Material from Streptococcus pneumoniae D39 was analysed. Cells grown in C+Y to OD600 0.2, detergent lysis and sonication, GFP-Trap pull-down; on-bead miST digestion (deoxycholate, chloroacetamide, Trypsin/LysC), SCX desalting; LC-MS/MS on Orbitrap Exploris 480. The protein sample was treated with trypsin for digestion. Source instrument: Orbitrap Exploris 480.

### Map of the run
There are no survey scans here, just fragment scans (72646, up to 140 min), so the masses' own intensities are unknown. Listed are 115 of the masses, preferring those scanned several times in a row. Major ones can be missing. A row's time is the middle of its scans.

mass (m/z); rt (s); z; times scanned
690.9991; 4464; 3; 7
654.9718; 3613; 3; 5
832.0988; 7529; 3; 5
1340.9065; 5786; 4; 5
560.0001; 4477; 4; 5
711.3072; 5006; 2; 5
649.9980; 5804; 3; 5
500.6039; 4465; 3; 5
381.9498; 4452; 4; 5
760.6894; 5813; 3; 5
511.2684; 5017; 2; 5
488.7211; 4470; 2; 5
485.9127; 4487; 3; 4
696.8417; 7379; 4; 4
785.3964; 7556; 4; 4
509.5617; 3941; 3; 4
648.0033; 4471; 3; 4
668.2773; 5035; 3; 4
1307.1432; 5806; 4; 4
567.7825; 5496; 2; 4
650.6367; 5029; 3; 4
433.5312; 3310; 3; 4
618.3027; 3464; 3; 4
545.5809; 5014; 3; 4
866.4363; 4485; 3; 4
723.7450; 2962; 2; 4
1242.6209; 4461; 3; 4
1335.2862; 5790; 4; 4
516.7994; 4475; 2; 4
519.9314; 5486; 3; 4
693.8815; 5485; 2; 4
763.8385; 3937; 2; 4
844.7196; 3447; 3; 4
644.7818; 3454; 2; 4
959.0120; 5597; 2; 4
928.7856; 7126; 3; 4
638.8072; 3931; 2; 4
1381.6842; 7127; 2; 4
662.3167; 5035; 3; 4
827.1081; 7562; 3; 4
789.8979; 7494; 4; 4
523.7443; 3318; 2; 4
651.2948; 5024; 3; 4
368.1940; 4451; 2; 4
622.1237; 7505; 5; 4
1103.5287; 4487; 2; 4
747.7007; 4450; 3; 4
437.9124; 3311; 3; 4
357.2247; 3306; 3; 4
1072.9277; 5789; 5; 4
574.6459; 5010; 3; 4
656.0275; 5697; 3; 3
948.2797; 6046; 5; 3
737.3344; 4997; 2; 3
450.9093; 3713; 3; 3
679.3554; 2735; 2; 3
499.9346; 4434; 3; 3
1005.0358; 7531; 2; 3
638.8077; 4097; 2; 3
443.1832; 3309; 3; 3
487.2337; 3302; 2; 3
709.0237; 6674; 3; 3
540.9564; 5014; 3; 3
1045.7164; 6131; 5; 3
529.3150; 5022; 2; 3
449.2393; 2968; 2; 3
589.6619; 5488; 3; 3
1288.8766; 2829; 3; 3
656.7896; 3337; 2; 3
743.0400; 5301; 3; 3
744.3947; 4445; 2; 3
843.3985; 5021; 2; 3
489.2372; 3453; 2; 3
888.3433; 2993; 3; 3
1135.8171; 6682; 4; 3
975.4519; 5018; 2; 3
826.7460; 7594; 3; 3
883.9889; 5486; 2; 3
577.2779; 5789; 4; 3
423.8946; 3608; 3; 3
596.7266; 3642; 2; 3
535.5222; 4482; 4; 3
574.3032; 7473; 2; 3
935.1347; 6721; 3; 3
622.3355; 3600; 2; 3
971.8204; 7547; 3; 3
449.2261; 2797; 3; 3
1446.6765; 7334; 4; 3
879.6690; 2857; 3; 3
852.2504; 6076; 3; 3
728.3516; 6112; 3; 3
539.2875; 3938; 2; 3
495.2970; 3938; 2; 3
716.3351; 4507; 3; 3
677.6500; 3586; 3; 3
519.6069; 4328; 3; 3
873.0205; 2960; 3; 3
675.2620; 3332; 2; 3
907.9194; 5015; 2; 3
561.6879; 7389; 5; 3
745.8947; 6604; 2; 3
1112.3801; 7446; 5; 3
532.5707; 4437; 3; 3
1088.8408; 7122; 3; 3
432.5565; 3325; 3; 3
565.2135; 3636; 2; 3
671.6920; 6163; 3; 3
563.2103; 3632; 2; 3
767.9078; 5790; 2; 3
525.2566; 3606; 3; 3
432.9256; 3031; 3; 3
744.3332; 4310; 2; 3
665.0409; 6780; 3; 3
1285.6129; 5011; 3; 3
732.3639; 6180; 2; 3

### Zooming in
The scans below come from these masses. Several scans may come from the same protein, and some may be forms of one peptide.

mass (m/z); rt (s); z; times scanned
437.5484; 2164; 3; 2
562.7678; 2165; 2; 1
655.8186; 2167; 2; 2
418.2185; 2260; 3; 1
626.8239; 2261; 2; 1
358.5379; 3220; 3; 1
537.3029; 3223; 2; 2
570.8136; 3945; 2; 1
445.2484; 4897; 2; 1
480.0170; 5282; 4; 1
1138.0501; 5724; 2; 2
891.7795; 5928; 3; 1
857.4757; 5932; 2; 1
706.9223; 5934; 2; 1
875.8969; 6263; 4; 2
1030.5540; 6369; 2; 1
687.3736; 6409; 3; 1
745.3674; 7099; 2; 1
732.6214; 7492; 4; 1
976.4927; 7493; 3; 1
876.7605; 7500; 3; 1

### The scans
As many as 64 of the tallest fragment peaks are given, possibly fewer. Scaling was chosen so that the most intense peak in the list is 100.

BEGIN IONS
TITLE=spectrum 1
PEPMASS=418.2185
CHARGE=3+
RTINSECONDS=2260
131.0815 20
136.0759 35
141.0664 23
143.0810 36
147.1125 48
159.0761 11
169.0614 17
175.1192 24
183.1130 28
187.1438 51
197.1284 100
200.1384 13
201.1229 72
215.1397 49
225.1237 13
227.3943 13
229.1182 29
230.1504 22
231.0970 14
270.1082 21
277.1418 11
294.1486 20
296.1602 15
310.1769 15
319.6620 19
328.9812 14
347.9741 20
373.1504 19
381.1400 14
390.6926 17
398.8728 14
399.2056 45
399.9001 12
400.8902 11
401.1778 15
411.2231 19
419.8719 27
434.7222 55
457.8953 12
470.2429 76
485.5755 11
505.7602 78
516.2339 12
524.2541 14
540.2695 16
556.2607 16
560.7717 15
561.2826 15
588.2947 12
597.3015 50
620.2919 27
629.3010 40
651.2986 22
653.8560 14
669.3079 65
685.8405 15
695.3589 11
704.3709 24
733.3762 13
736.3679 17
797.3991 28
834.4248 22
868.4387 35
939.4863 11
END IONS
Peak identities: 147.1125: y1 +K, 310.1769: y2 +Y, 411.2231: y3 +T, 540.2695: y4 +E, 669.3079: y5 +E, 797.3991: y6 +K, 399.2056: y6++, 868.4387: y7 +A, 434.7222: y7++, 939.4863: y8 +A, 470.2429: y8++, 505.7602: y9++ +A, 651.2986: y5-H2O, 390.6926: y6-NH3++, 225.1237: b2-H2O, 296.1602: b3-H2O, 215.1397: a2, 136.0759: Y immonium
Match: ELAAAKEETYK
Conf.: near certain

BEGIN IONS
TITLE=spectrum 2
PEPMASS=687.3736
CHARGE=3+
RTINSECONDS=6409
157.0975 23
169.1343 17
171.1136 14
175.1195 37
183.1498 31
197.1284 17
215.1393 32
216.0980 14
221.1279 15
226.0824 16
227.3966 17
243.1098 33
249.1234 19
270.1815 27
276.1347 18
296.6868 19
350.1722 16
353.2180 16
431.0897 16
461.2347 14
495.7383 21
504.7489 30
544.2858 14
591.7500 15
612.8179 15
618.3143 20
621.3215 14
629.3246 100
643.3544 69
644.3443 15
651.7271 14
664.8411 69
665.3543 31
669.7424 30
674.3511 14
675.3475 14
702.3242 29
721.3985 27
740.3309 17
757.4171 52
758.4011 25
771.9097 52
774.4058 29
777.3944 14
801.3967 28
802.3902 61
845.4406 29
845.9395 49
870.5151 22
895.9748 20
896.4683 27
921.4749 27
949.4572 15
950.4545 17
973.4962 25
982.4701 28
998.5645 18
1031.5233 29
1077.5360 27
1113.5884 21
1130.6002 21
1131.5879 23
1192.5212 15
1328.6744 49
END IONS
Peak identities: 175.1195: y1 +R, 629.3246: y5, 757.4171: y6 +K, 870.5151: y7 +I, 998.5645: y8 +Q, 1113.5884: y9 +D, 621.3215: y10++ +Q, 1328.6744: y11 +S, 664.8411: y11++, 721.3985: y12++ +I, 771.9097: y13++ +T, 845.4406: y14++ +F, 895.9748: y15++ +T, 157.0975: b2 +GV, 270.1815: b3 +L, 612.8179: y10-NH3++, 353.2180: b4-H2O, 350.1722: TFT internal, 845.9395: y14++ iso1
Match: GVLTFTISQDQIKPELDR
Conf.: near certain

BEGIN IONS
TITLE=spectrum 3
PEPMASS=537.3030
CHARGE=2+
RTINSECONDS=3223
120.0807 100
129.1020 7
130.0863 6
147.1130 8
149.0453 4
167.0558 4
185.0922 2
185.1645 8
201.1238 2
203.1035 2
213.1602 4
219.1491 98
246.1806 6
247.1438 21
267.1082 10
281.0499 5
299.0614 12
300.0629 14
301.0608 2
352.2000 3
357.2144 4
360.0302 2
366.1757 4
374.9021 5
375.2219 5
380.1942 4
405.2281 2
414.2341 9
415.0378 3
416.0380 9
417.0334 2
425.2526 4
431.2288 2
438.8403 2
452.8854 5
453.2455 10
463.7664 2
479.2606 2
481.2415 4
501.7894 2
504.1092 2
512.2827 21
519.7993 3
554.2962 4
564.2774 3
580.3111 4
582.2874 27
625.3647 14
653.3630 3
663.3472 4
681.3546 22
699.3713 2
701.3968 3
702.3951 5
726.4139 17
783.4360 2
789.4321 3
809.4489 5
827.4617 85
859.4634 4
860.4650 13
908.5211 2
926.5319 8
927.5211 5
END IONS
Peak identities: 147.1130: y1 +K, 246.1806: y2 +V, 375.2219: y3 +E, 512.2827: y4 +H, 625.3647: y5 +I, 726.4139: y6 +T, 827.4617: y7 +T, 414.2341: y7++, 926.5319: y8 +V, 463.7664: y8++, 247.1438: b2 +FV, 129.1020: y1-H2O, 130.0863: y1-NH3, 357.2144: y3-H2O, 809.4489: y7-H2O, 405.2281: y7-H2O++, 908.5211: y8-H2O, 431.2288: b4-H2O, 219.1491: a2, 185.0922: TT-H2O internal, 201.1238: VT internal, 203.1035: TT internal, 267.1082: HE internal, 352.2000: TIH internal, 366.1757: HEV internal, 380.1942: IHE internal, 453.2455: TTIH internal, 479.2606: IHEV internal, 481.2415: TIHE internal, 120.0807: F immonium
Match: FVTTIHEVK
Conf.: near certain

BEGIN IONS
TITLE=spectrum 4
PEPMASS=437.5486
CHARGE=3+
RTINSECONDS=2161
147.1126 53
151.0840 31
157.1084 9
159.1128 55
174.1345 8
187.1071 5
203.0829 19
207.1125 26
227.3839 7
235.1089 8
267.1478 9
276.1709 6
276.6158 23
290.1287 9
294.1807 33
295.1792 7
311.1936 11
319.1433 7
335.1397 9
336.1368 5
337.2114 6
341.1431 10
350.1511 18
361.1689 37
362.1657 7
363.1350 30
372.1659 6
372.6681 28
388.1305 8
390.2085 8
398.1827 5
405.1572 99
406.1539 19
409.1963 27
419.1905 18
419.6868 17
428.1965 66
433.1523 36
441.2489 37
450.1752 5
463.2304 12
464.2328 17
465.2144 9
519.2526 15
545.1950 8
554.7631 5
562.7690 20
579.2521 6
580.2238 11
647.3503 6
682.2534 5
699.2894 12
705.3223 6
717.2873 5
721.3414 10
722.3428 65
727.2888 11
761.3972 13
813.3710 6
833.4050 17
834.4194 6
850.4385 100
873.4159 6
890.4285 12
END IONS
Peak identities: 390.2085: y3 +TNR, 519.2526: y4 +E, 647.3503: y5 +K, 761.3972: y6 +N, 890.4285: y7 +E, 562.7690: y9++ +SF, 187.1071: b2 +SV, 157.1084: y1-H2O, 873.4159: y7-NH3, 159.1128: a2
Match: SVSFENKETNR
Conf.: very likely

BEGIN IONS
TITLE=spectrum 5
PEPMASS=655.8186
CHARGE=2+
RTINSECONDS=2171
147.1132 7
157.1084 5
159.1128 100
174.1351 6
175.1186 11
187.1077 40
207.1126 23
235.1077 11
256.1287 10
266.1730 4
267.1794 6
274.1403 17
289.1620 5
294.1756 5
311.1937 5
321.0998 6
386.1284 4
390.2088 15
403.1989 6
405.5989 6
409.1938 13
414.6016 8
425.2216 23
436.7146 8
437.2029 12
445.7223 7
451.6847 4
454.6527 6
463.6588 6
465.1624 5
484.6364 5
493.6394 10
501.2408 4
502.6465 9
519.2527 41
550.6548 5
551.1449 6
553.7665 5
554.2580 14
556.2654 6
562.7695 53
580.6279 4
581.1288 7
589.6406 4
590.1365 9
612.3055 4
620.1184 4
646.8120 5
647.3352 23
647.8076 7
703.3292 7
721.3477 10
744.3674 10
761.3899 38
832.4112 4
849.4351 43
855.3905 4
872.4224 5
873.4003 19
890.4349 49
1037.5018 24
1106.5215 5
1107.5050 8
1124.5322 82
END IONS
Same neutral mass as scan 4, at another charge and at about the same time. Shared peaks include scan 4's b2, y3, y4, y6, y7 and y9++.
Peak identities: 175.1186: y1 +R, 289.1620: y2 +N, 390.2088: y3 +T, 519.2527: y4 +E, 761.3899: y6 +NK, 890.4349: y7 +E, 445.7223: y7++, 1037.5018: y8 +F, 1124.5322: y9 +S, 562.7695: y9++, 612.3055: y10++ +V, 187.1077: b2 +SV, 274.1403: b3 +S, 157.1084: y1-H2O, 501.2408: y4-H2O, 744.3674: y6-NH3, 872.4224: y7-H2O, 873.4003: y7-NH3, 436.7146: y7-H2O++, 437.2029: y7-NH3++, 1106.5215: y9-H2O, 1107.5050: y9-NH3, 553.7665: y9-H2O++, 554.2580: y9-NH3++, 256.1287: b3-H2O, 403.1989: b4-H2O, 159.1128: a2, 646.8120: precursor-H2O++, 207.1126: SF-CO internal, 235.1077: SF internal
Match: SVSFENKETNR
Conf.: near certain

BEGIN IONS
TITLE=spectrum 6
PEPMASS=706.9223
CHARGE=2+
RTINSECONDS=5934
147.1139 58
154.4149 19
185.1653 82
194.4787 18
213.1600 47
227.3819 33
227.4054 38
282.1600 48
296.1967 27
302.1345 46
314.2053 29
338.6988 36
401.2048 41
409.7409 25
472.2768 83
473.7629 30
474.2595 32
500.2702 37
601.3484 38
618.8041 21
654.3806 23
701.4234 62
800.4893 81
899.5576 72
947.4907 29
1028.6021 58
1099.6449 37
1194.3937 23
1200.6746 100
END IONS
Peak identities: 147.1139: y1 +K, 472.2768: y4 +PEV, 701.4234: y6 +TK, 800.4893: y7 +V, 899.5576: y8 +V, 1028.6021: y9 +E, 1099.6449: y10 +A, 1200.6746: y11 +T, 213.1600: b2 +VI, 314.2053: b3 +T, 296.1967: b3-H2O, 185.1653: a2, 302.1345: TAE internal, 401.2048: TAEV internal
Match: VITAEVVTKPEVK
Conf.: near certain

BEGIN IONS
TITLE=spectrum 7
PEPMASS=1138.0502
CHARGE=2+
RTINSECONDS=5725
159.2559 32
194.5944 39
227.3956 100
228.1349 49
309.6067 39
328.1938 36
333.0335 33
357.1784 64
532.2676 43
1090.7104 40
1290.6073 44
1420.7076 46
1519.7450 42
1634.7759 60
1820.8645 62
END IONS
Peak identities: 532.2676: y4, 1290.6073: y11, 228.1349: b2 +NL, 357.1784: b3 +E
Match: NLEVSVDVEKEVTDADVEER
Conf.: toss-up

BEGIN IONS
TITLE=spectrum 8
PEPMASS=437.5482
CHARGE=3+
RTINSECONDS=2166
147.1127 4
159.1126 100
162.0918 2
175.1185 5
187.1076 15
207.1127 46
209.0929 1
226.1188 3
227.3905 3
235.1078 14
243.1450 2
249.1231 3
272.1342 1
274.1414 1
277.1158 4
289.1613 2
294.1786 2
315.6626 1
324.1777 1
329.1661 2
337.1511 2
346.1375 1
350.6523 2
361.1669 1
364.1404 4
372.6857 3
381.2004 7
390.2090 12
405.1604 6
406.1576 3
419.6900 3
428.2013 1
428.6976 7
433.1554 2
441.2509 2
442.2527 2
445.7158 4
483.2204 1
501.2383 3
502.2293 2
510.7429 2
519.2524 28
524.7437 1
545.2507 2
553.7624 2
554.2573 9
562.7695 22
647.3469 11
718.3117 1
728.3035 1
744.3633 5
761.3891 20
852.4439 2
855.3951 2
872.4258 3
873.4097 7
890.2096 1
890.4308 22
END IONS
Same neutral mass as scan 5, at another charge and at about the same time. The peaks in common include scan 5's y1, y2, y3, y4, y6, y7, y7++ and y9++.
Peak identities: 175.1185: y1 +R, 289.1613: y2 +N, 390.2090: y3 +T, 519.2524: y4 +E, 647.3469: y5 +K, 324.1777: y5++, 761.3891: y6 +N, 381.2004: y6++, 890.4308: y7 +E, 445.7158: y7++, 562.7695: y9++ +SF, 187.1076: b2 +SV, 274.1414: b3 +S, 272.1342: y2-NH3, 501.2383: y4-H2O, 502.2293: y4-NH3, 315.6626: y5-NH3++, 744.3633: y6-NH3, 372.6857: y6-NH3++, 872.4258: y7-H2O, 873.4097: y7-NH3, 510.7429: y8-NH3++, 553.7624: y9-H2O++, 554.2573: y9-NH3++, 159.1126: a2, 207.1127: SF-CO internal, 235.1078: SF internal, 243.1450: NK internal, 249.1231: FE-CO internal, 277.1158: FE internal
Match: SVSFENKETNR
Conf.: near certain

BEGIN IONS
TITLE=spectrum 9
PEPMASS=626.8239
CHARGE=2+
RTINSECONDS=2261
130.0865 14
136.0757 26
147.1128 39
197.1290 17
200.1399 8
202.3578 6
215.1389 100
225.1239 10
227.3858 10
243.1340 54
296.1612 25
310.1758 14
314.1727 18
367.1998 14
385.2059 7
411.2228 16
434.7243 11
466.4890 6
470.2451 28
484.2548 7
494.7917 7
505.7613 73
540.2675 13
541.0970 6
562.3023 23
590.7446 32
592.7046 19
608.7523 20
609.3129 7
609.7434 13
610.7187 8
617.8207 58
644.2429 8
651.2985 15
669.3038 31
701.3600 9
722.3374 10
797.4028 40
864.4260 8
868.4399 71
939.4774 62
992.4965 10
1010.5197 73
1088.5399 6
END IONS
The same neutral mass as scan 1, in a different charge state and at about the same time. Recurring here: scan 1's y4, y5, y6, y7, y7++, y8, y8++ and y9++.
Peak identities: 147.1128: y1 +K, 310.1758: y2 +Y, 411.2228: y3 +T, 540.2675: y4 +E, 669.3038: y5 +E, 797.4028: y6 +K, 868.4399: y7 +A, 434.7243: y7++, 939.4774: y8 +A, 470.2451: y8++, 1010.5197: y9 +A, 505.7613: y9++, 562.3023: y10++ +L, 243.1340: b2 +EL, 314.1727: b3 +A, 385.2059: b4 +A, 130.0865: y1-NH3, 651.2985: y5-H2O, 992.4965: y9-H2O, 225.1239: b2-H2O, 296.1612: b3-H2O, 367.1998: b4-H2O, 215.1389: a2, 617.8207: precursor-H2O++, 200.1399: AK internal, 136.0757: Y immonium
Match: ELAAAKEETYK
Conf.: near certain

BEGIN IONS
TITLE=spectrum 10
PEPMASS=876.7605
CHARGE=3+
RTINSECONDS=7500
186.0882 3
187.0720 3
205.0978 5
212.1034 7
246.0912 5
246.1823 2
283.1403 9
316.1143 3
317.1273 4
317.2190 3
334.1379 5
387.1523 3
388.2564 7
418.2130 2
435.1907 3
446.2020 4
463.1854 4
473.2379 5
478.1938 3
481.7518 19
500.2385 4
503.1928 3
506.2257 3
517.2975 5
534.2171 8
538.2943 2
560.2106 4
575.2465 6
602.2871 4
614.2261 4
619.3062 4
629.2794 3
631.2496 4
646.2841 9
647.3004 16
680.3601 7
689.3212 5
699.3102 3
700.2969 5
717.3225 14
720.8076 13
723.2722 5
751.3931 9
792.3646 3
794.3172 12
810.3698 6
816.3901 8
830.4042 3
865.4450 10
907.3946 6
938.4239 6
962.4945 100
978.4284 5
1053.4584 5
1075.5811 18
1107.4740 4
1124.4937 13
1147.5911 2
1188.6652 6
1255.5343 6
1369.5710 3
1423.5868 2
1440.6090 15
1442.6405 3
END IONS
Peak identities: 246.1823: y2 +VK, 317.2190: y3 +A, 388.2564: y4 +A, 517.2975: y5 +E, 680.3601: y6 +Y, 751.3931: y7 +A, 865.4450: y8 +N, 962.4945: y9 +P, 481.7518: y9++, 1075.5811: y10 +L, 538.2943: y10++, 1188.6652: y11 +L, 205.0978: b2 +FG, 334.1379: b3 +E, 463.1854: b4 +E, 534.2171: b5 +A, 647.3004: b6 +L, 810.3698: b7 +Y, 938.4239: b8 +Q, 1053.4584: b9 +D, 1124.4937: b10 +A, 1255.5343: b11 +M, 1369.5710: b12 +N, 1440.6090: b13 +A, 473.2379: y9-NH3++, 792.3646: b7-H2O, 1107.4740: b10-NH3, 1423.5868: b13-NH3, 435.1907: a4, 506.2257: a5, 619.3062: a6, 186.0882: NA internal, 187.0720: GE internal, 212.1034: PN internal, 246.0912: MN internal, 283.1403: PNA internal, 316.1143: GEE internal, 317.1273: AMN internal, 387.1523: GEEA internal, 446.2020: PNAY internal, 478.1938: YQDA internal, 575.2465: PNAYE internal, 646.2841: PNAYEA internal
Match: FGEEALYQDAMNALLPNAYEAAVK
Conf.: near certain

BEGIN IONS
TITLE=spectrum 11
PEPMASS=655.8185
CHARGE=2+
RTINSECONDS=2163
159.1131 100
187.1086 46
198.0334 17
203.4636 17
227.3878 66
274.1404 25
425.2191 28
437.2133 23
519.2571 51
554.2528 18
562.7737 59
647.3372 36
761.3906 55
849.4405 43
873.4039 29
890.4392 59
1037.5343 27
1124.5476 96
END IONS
The same precursor as scan 5 and at about the same time. Recurring here: scan 5's b2, b3, y4, y6, y7, y9 and y9++.
Peak identities: 519.2571: y4, 647.3372: y5 +K, 761.3906: y6 +N, 890.4392: y7 +E, 1124.5476: y9 +SF, 562.7737: y9++, 187.1086: b2 +SV, 274.1404: b3 +S, 873.4039: y7-NH3, 437.2133: y7-NH3++, 554.2528: y9-NH3++, 159.1131: a2
Match: SVSFENKETNR
Conf.: near certain

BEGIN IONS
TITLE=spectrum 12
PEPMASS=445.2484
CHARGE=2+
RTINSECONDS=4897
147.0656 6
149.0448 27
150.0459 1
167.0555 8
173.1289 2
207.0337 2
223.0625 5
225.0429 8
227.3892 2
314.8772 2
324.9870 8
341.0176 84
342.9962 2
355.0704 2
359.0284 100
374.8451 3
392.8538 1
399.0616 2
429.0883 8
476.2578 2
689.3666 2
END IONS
Peak identities: 476.2578: y4, 689.3666: y6 +NV, 173.1289: a2
Match: SLNVPGFR
Conf.: very likely

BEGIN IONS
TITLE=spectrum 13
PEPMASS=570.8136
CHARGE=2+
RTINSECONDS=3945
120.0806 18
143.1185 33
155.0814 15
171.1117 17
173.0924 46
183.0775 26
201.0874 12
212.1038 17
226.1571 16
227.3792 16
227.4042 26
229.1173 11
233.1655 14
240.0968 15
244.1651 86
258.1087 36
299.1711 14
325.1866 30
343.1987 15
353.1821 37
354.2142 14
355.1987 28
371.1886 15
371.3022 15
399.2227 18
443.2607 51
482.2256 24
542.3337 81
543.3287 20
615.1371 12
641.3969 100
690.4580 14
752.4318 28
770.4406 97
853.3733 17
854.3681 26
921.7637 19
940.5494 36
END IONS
Peak identities: 244.1651: y2 +PK, 443.2607: y4 +AQ, 542.3337: y5 +V, 641.3969: y6 +V, 770.4406: y7 +E, 940.5494: y9 +GL, 201.0874: b2 +EA, 258.1087: b3 +G, 371.1886: b4 +L, 226.1571: y2-H2O, 354.2142: y3-H2O, 355.1987: y3-NH3, 752.4318: y7-H2O, 183.0775: b2-H2O, 240.0968: b3-H2O, 353.1821: b4-H2O, 482.2256: b5-H2O, 173.0924: a2, 343.1987: a4, 143.1185: GL-CO internal, 171.1117: GL internal, 229.1173: EV internal, 299.1711: VAQ internal, 399.2227: GLEV internal
Match: EAGLEVVAQPK
Conf.: near certain

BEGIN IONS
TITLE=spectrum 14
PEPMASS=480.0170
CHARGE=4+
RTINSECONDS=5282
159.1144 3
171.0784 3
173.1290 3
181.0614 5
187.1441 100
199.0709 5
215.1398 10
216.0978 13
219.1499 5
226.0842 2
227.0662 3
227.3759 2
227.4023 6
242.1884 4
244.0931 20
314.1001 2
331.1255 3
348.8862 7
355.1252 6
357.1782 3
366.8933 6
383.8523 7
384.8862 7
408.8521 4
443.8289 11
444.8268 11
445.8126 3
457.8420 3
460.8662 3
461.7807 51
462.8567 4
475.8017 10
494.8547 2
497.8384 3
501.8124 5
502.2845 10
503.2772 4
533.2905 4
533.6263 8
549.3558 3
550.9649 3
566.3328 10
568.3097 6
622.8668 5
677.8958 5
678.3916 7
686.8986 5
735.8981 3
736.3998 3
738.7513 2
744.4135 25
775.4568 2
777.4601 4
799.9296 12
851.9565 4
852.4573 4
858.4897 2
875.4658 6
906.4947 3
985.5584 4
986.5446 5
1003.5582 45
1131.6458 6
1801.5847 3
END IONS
Peak identities: 549.3558: y4, 777.4601: y6 +LD, 906.4947: y7 +E, 1003.5582: y8 +P, 502.2845: y8++, 1131.6458: y9 +K, 566.3328: y9++, 622.8668: y10++ +I, 686.8986: y11++ +Q, 744.4135: y12++ +D, 851.9565: y14++ +SQ, 568.3097: y14+++, 215.1398: b2 +TI, 985.5584: y8-H2O, 986.5446: y8-NH3, 677.8958: y11-H2O++, 678.3916: y11-NH3++, 735.8981: y12-NH3++, 799.9296: y13-NH3++, 187.1441: a2, 216.0978: SQ internal, 244.0931: QD internal, 331.1255: SQD internal, 357.1782: DQI internal, 736.3998: y12-NH3++ iso1, 852.4573: y14++ iso1
Match: TISQDQIKPELDRVFK
Conf.: near certain

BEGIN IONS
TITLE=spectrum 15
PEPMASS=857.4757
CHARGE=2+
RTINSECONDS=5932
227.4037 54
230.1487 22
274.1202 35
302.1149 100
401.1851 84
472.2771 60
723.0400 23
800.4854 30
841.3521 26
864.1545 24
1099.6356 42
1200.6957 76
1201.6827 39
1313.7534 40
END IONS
Relative to scan 6, the neutral mass is about 301.11 Da heavier. Shared peaks include that scan's y4, y7, y10 and y11.
Peak identities: 472.2771: y4, 800.4854: y7 +VTK, 1099.6356: y10 +AEV, 1200.6957: y11 +T, 1313.7534: y12 +I, 302.1149: b2 +DW, 401.1851: b3 +V, 274.1202: a2, 230.1487: TK internal
Match: DWVITAEVVTKPEVK
Conf.: very likely

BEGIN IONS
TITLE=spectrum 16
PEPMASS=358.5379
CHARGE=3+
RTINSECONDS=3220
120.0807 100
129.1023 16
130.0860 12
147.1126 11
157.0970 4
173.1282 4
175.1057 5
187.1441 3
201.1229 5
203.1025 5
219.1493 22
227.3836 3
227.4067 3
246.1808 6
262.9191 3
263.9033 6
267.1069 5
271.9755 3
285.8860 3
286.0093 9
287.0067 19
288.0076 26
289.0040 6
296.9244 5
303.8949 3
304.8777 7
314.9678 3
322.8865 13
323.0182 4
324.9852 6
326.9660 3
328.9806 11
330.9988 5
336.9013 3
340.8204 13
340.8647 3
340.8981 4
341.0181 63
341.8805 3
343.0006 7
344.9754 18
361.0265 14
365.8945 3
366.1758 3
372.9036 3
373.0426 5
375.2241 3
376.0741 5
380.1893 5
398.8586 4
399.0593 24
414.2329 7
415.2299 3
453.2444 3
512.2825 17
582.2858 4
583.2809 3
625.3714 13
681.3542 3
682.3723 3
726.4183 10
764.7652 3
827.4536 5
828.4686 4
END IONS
The same neutral mass as scan 3, at another charge and at about the same time. The peaks in common include scan 3's y1, y2, y3, y4, y5, y6, y7 and y7++.
Peak identities: 147.1126: y1 +K, 246.1808: y2 +V, 375.2241: y3 +E, 512.2825: y4 +H, 625.3714: y5 +I, 726.4183: y6 +T, 827.4536: y7 +T, 414.2329: y7++, 129.1023: y1-H2O, 130.0860: y1-NH3, 219.1493: a2, 366.1758: HEV internal, 380.1893: IHE internal, 453.2444: TTIH internal, 120.0807: F immonium
Match: FVTTIHEVK
Conf.: near certain

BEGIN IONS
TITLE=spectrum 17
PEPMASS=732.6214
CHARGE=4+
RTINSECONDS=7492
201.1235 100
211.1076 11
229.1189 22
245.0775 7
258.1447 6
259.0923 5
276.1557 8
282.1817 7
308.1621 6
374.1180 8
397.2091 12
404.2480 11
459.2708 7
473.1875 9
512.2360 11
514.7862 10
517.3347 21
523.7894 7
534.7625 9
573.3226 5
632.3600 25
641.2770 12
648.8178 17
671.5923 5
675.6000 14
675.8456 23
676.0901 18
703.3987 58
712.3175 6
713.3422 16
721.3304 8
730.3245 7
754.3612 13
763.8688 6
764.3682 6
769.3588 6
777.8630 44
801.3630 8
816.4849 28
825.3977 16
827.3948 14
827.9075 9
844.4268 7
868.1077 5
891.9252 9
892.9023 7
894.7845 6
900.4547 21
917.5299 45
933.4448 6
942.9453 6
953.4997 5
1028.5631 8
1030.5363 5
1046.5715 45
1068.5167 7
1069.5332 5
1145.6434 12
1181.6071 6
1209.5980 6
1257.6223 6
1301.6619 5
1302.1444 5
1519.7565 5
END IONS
Peak identities: 276.1557: y2 +EK, 404.2480: y3 +K, 517.3347: y4 +L, 632.3600: y5 +D, 703.3987: y6 +A, 816.4849: y7 +L, 917.5299: y8 +T, 459.2708: y8++, 1046.5715: y9 +E, 523.7894: y9++, 1145.6434: y10 +V, 573.3226: y10++, 1209.5980: y21++, 844.4268: y22+++ +L, 1301.6619: y23++ +A, 868.1077: y23+++, 900.4547: y24+++ +P, 229.1189: b2 +EV, 397.2091: b4 +PA, 1181.6071: b11, 648.8178: b12++ +D, 827.3948: b15++ +IDE, 891.9252: b16++ +E, 258.1447: y2-H2O, 1028.5631: y9-H2O, 514.7862: y9-H2O++, 1257.6223: y22-NH3++, 211.1076: b2-H2O, 308.1621: b3-H2O, 754.3612: b14-NH3++, 201.1235: a2, 245.0775: DE internal, 259.0923: EE internal, 282.1817: PAL internal, 374.1180: DEE internal, 473.1875: LDDE internal, 512.2360: PALDD internal, 641.2770: PALDDE internal
Match: EVPALDDELAKDIDEEVETLADLKEK
Conf.: near certain

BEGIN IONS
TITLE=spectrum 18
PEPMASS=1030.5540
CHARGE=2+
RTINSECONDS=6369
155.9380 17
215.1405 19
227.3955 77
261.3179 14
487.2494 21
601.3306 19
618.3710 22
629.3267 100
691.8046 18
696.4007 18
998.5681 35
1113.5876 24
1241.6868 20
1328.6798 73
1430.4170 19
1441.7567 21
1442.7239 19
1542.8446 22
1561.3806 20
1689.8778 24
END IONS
The same neutral mass as scan 2, at another charge. Recurring here: scan 2's y5, y8, y9 and y11.
Peak identities: 629.3267: y5, 998.5681: y8 +QIK, 1113.5876: y9 +D, 1328.6798: y11 +SQ, 1441.7567: y12 +I, 1689.8778: y14 +FT, 601.3306: b6-H2O, 215.1405: LT internal
Match: GVLTFTISQDQIKPELDR
Conf.: very likely

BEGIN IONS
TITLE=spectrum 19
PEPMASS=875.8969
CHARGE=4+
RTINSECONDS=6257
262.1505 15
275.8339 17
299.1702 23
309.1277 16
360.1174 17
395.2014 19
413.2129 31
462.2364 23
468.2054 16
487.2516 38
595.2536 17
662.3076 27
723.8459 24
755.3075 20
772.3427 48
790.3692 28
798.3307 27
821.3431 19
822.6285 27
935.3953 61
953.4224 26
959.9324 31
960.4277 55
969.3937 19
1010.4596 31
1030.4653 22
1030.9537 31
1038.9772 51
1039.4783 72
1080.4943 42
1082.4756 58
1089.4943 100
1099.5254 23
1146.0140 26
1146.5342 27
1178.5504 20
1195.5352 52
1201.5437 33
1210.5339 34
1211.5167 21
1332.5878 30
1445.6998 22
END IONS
Peak identities: 262.1505: y2 +SR, 462.2364: y4 +AE, 662.3076: y6 +AE, 790.3692: y7 +Q, 953.4224: y8 +Y, 1195.5352: y10 +NQ, 1332.5878: y11 +H, 1445.6998: y12 +L, 959.9324: y16++, 1010.4596: y17++ +T, 1038.9772: y18++ +G, 1089.4943: y19++ +T, 1146.0140: y20++ +I, 299.1702: b3 +QGI, 413.2129: b4 +N, 772.3427: b7 +PDM(ox), 935.3953: b8 +Y, 1082.4756: b9 +F, 1210.5339: b10 +Q, 468.2054: y8-H2O++, 1030.4653: y18-NH3++, 1080.4943: y19-H2O++, 395.2014: b4-H2O, 755.3075: b7-NH3, 1201.5437: b21-H2O++, 960.4277: y16++ iso1, 1039.4783: y18++ iso1
Match: QGINPDM(ox)YFQITGTTQEDLHNQYQAEAESR
Conf.: near certain

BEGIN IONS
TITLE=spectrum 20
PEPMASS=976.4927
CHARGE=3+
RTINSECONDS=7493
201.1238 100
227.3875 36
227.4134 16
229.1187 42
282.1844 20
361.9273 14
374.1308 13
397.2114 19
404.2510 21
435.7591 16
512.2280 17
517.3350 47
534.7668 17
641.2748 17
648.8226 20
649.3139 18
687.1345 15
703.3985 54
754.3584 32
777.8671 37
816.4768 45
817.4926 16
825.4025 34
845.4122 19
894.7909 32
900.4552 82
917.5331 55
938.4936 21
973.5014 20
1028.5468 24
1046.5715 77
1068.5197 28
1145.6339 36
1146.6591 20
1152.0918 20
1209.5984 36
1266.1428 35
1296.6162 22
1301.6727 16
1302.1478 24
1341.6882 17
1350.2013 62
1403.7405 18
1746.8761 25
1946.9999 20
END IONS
The same neutral mass as scan 17, in a different charge state and at about the same time. Shared peaks include that scan's y6, y7, y8, y9, y10, y21++, y23++ and y24+++.
Peak identities: 404.2510: y3 +KEK, 517.3350: y4 +L, 703.3985: y6 +AD, 816.4768: y7 +L, 917.5331: y8 +T, 1046.5715: y9 +E, 1145.6339: y10 +V, 1403.7405: y12 +EE, 1746.8761: y15 +DID, 973.5014: y17++ +AK, 1152.0918: y20++ +DEL, 1209.5984: y21++ +D, 1266.1428: y22++ +L, 1301.6727: y23++ +A, 1350.2013: y24++ +P, 900.4552: y24+++, 229.1187: b2 +EV, 397.2114: b4 +PA, 1296.6162: b12, 648.8226: b12++, 1028.5468: y9-H2O, 1341.6882: y24-NH3++, 754.3584: b14-NH3++, 201.1238: a2, 282.1844: PAL internal
Match: EVPALDDELAKDIDEEVETLADLKEK
Conf.: near certain

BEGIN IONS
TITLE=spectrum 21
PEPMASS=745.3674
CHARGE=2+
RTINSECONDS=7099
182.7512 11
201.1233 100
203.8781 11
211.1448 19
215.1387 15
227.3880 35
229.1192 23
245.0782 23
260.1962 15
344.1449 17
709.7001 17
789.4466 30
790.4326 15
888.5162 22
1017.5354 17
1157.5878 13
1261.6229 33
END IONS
Peak identities: 260.1962: y2 +LK, 789.4466: y7, 888.5162: y8 +V, 1017.5354: y9 +E, 1261.6229: y11 +DE, 229.1192: b2 +DI, 344.1449: b3 +D, 201.1233: a2, 215.1387: TL internal, 245.0782: DE internal
Match: DIDEEVETLADLK
Conf.: near certain

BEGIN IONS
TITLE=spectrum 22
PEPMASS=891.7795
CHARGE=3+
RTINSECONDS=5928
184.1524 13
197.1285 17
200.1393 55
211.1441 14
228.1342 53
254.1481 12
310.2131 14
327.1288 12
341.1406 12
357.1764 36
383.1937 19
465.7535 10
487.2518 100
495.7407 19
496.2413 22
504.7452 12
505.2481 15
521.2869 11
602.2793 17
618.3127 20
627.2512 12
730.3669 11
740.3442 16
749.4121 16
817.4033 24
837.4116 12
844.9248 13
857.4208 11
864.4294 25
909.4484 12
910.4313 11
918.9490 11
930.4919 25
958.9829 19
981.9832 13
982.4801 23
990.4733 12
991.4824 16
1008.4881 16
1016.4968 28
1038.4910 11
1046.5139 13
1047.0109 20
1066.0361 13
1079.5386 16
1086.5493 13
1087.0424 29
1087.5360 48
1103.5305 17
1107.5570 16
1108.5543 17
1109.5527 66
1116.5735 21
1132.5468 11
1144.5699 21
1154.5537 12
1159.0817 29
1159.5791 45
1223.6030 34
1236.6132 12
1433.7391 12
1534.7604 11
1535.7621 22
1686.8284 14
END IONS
Peak identities: 930.4919: y7, 465.7535: y7++, 1116.5735: y9 +AD, 844.9248: y14++, 909.4484: y15++ +E, 958.9829: y16++ +V, 1016.4968: y17++ +D, 1066.0361: y18++ +V, 1109.5527: y19++ +S, 1159.0817: y20++ +V, 1223.6030: y21++ +E, 228.1342: b2 +NL, 357.1764: b3 +E, 740.3442: b7-NH3, 200.1393: a2, 1159.5791: y20++ iso1
Match: NLEVSVDVEKEVTDADVEERIER
Conf.: very likely

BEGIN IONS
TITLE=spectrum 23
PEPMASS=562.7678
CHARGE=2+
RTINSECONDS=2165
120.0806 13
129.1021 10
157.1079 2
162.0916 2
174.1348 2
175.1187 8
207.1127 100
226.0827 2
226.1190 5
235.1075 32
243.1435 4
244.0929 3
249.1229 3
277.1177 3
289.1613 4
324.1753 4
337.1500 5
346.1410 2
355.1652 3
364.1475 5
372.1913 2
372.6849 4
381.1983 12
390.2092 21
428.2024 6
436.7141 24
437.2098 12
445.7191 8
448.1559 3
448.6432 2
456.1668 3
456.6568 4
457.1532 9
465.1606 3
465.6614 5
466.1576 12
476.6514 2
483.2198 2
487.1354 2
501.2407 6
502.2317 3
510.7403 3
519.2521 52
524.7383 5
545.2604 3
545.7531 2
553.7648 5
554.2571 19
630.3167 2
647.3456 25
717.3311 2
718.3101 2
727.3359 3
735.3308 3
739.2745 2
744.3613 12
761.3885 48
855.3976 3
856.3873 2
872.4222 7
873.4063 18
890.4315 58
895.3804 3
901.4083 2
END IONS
Against scan 11, the neutral mass is about 186.10 Da lighter. Recurring here: that scan's y4, y5, y6 and y7.
Peak identities: 175.1187: y1 +R, 289.1613: y2 +N, 390.2092: y3 +T, 519.2521: y4 +E, 647.3456: y5 +K, 324.1753: y5++, 761.3885: y6 +N, 381.1983: y6++, 890.4315: y7 +E, 445.7191: y7++, 235.1075: b2 +SF, 364.1475: b3 +E, 735.3308: b6 +NKE, 157.1079: y1-H2O, 501.2407: y4-H2O, 630.3167: y5-NH3, 744.3613: y6-NH3, 372.1913: y6-H2O++, 372.6849: y6-NH3++, 872.4222: y7-H2O, 873.4063: y7-NH3, 436.7141: y7-H2O++, 437.2098: y7-NH3++, 510.7403: y8-NH3++, 346.1410: b3-H2O, 718.3101: b6-NH3, 207.1127: a2, 553.7648: precursor-H2O++, 554.2571: precursor-NH3++, 226.0827: EN-H2O internal, 243.1435: NK internal, 244.0929: EN internal, 249.1229: FE-CO internal, 277.1177: FE internal, 120.0806: F immonium
Match: SFENKETNR
Conf.: near certain

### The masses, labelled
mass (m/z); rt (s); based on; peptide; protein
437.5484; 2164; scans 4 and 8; SVSFENKETNR; tig
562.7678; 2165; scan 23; SFENKETNR; tig
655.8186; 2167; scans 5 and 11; SVSFENKETNR; tig
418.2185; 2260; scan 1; ELAAAKEETYK; tig
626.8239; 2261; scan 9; ELAAAKEETYK; tig
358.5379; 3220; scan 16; FVTTIHEVK; tig
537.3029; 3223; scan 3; FVTTIHEVK; tig
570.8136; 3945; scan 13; EAGLEVVAQPK; tig
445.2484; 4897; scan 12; SLNVPGFR; tig
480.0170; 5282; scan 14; TISQDQIKPELDRVFK; tig
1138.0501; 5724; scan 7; NLEVSVDVEKEVTDADVEER (uncertain); tig, if the peptide is right
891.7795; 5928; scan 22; NLEVSVDVEKEVTDADVEERIER; tig
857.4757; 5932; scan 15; DWVITAEVVTKPEVK; tig
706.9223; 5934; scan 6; VITAEVVTKPEVK; tig
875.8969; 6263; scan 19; QGINPDM(ox)YFQITGTTQEDLHNQYQAEAESR; tig
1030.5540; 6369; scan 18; GVLTFTISQDQIKPELDR; tig
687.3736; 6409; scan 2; GVLTFTISQDQIKPELDR; tig
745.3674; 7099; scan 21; DIDEEVETLADLK; tig
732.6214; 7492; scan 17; EVPALDDELAKDIDEEVETLADLKEK; tig
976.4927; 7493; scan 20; EVPALDDELAKDIDEEVETLADLKEK; tig
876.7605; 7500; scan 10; FGEEALYQDAMNALLPNAYEAAVK; tig

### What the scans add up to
- Scans 1, 2, 3, 4, 5, 6, 8, 9, 10, 11, 12, 13, 14, 15, 16, 17, 18, 19, 20, 21, 22 and 23: 15 peptides of Trigger factor (tig, Q04M73). These scans cover residues 2-33, 38-45, 58-92, 103-117, 123-145, 235-243, 246-271, 275-285 and 328-357 of its 427 residues. Scan 7 may belong here too.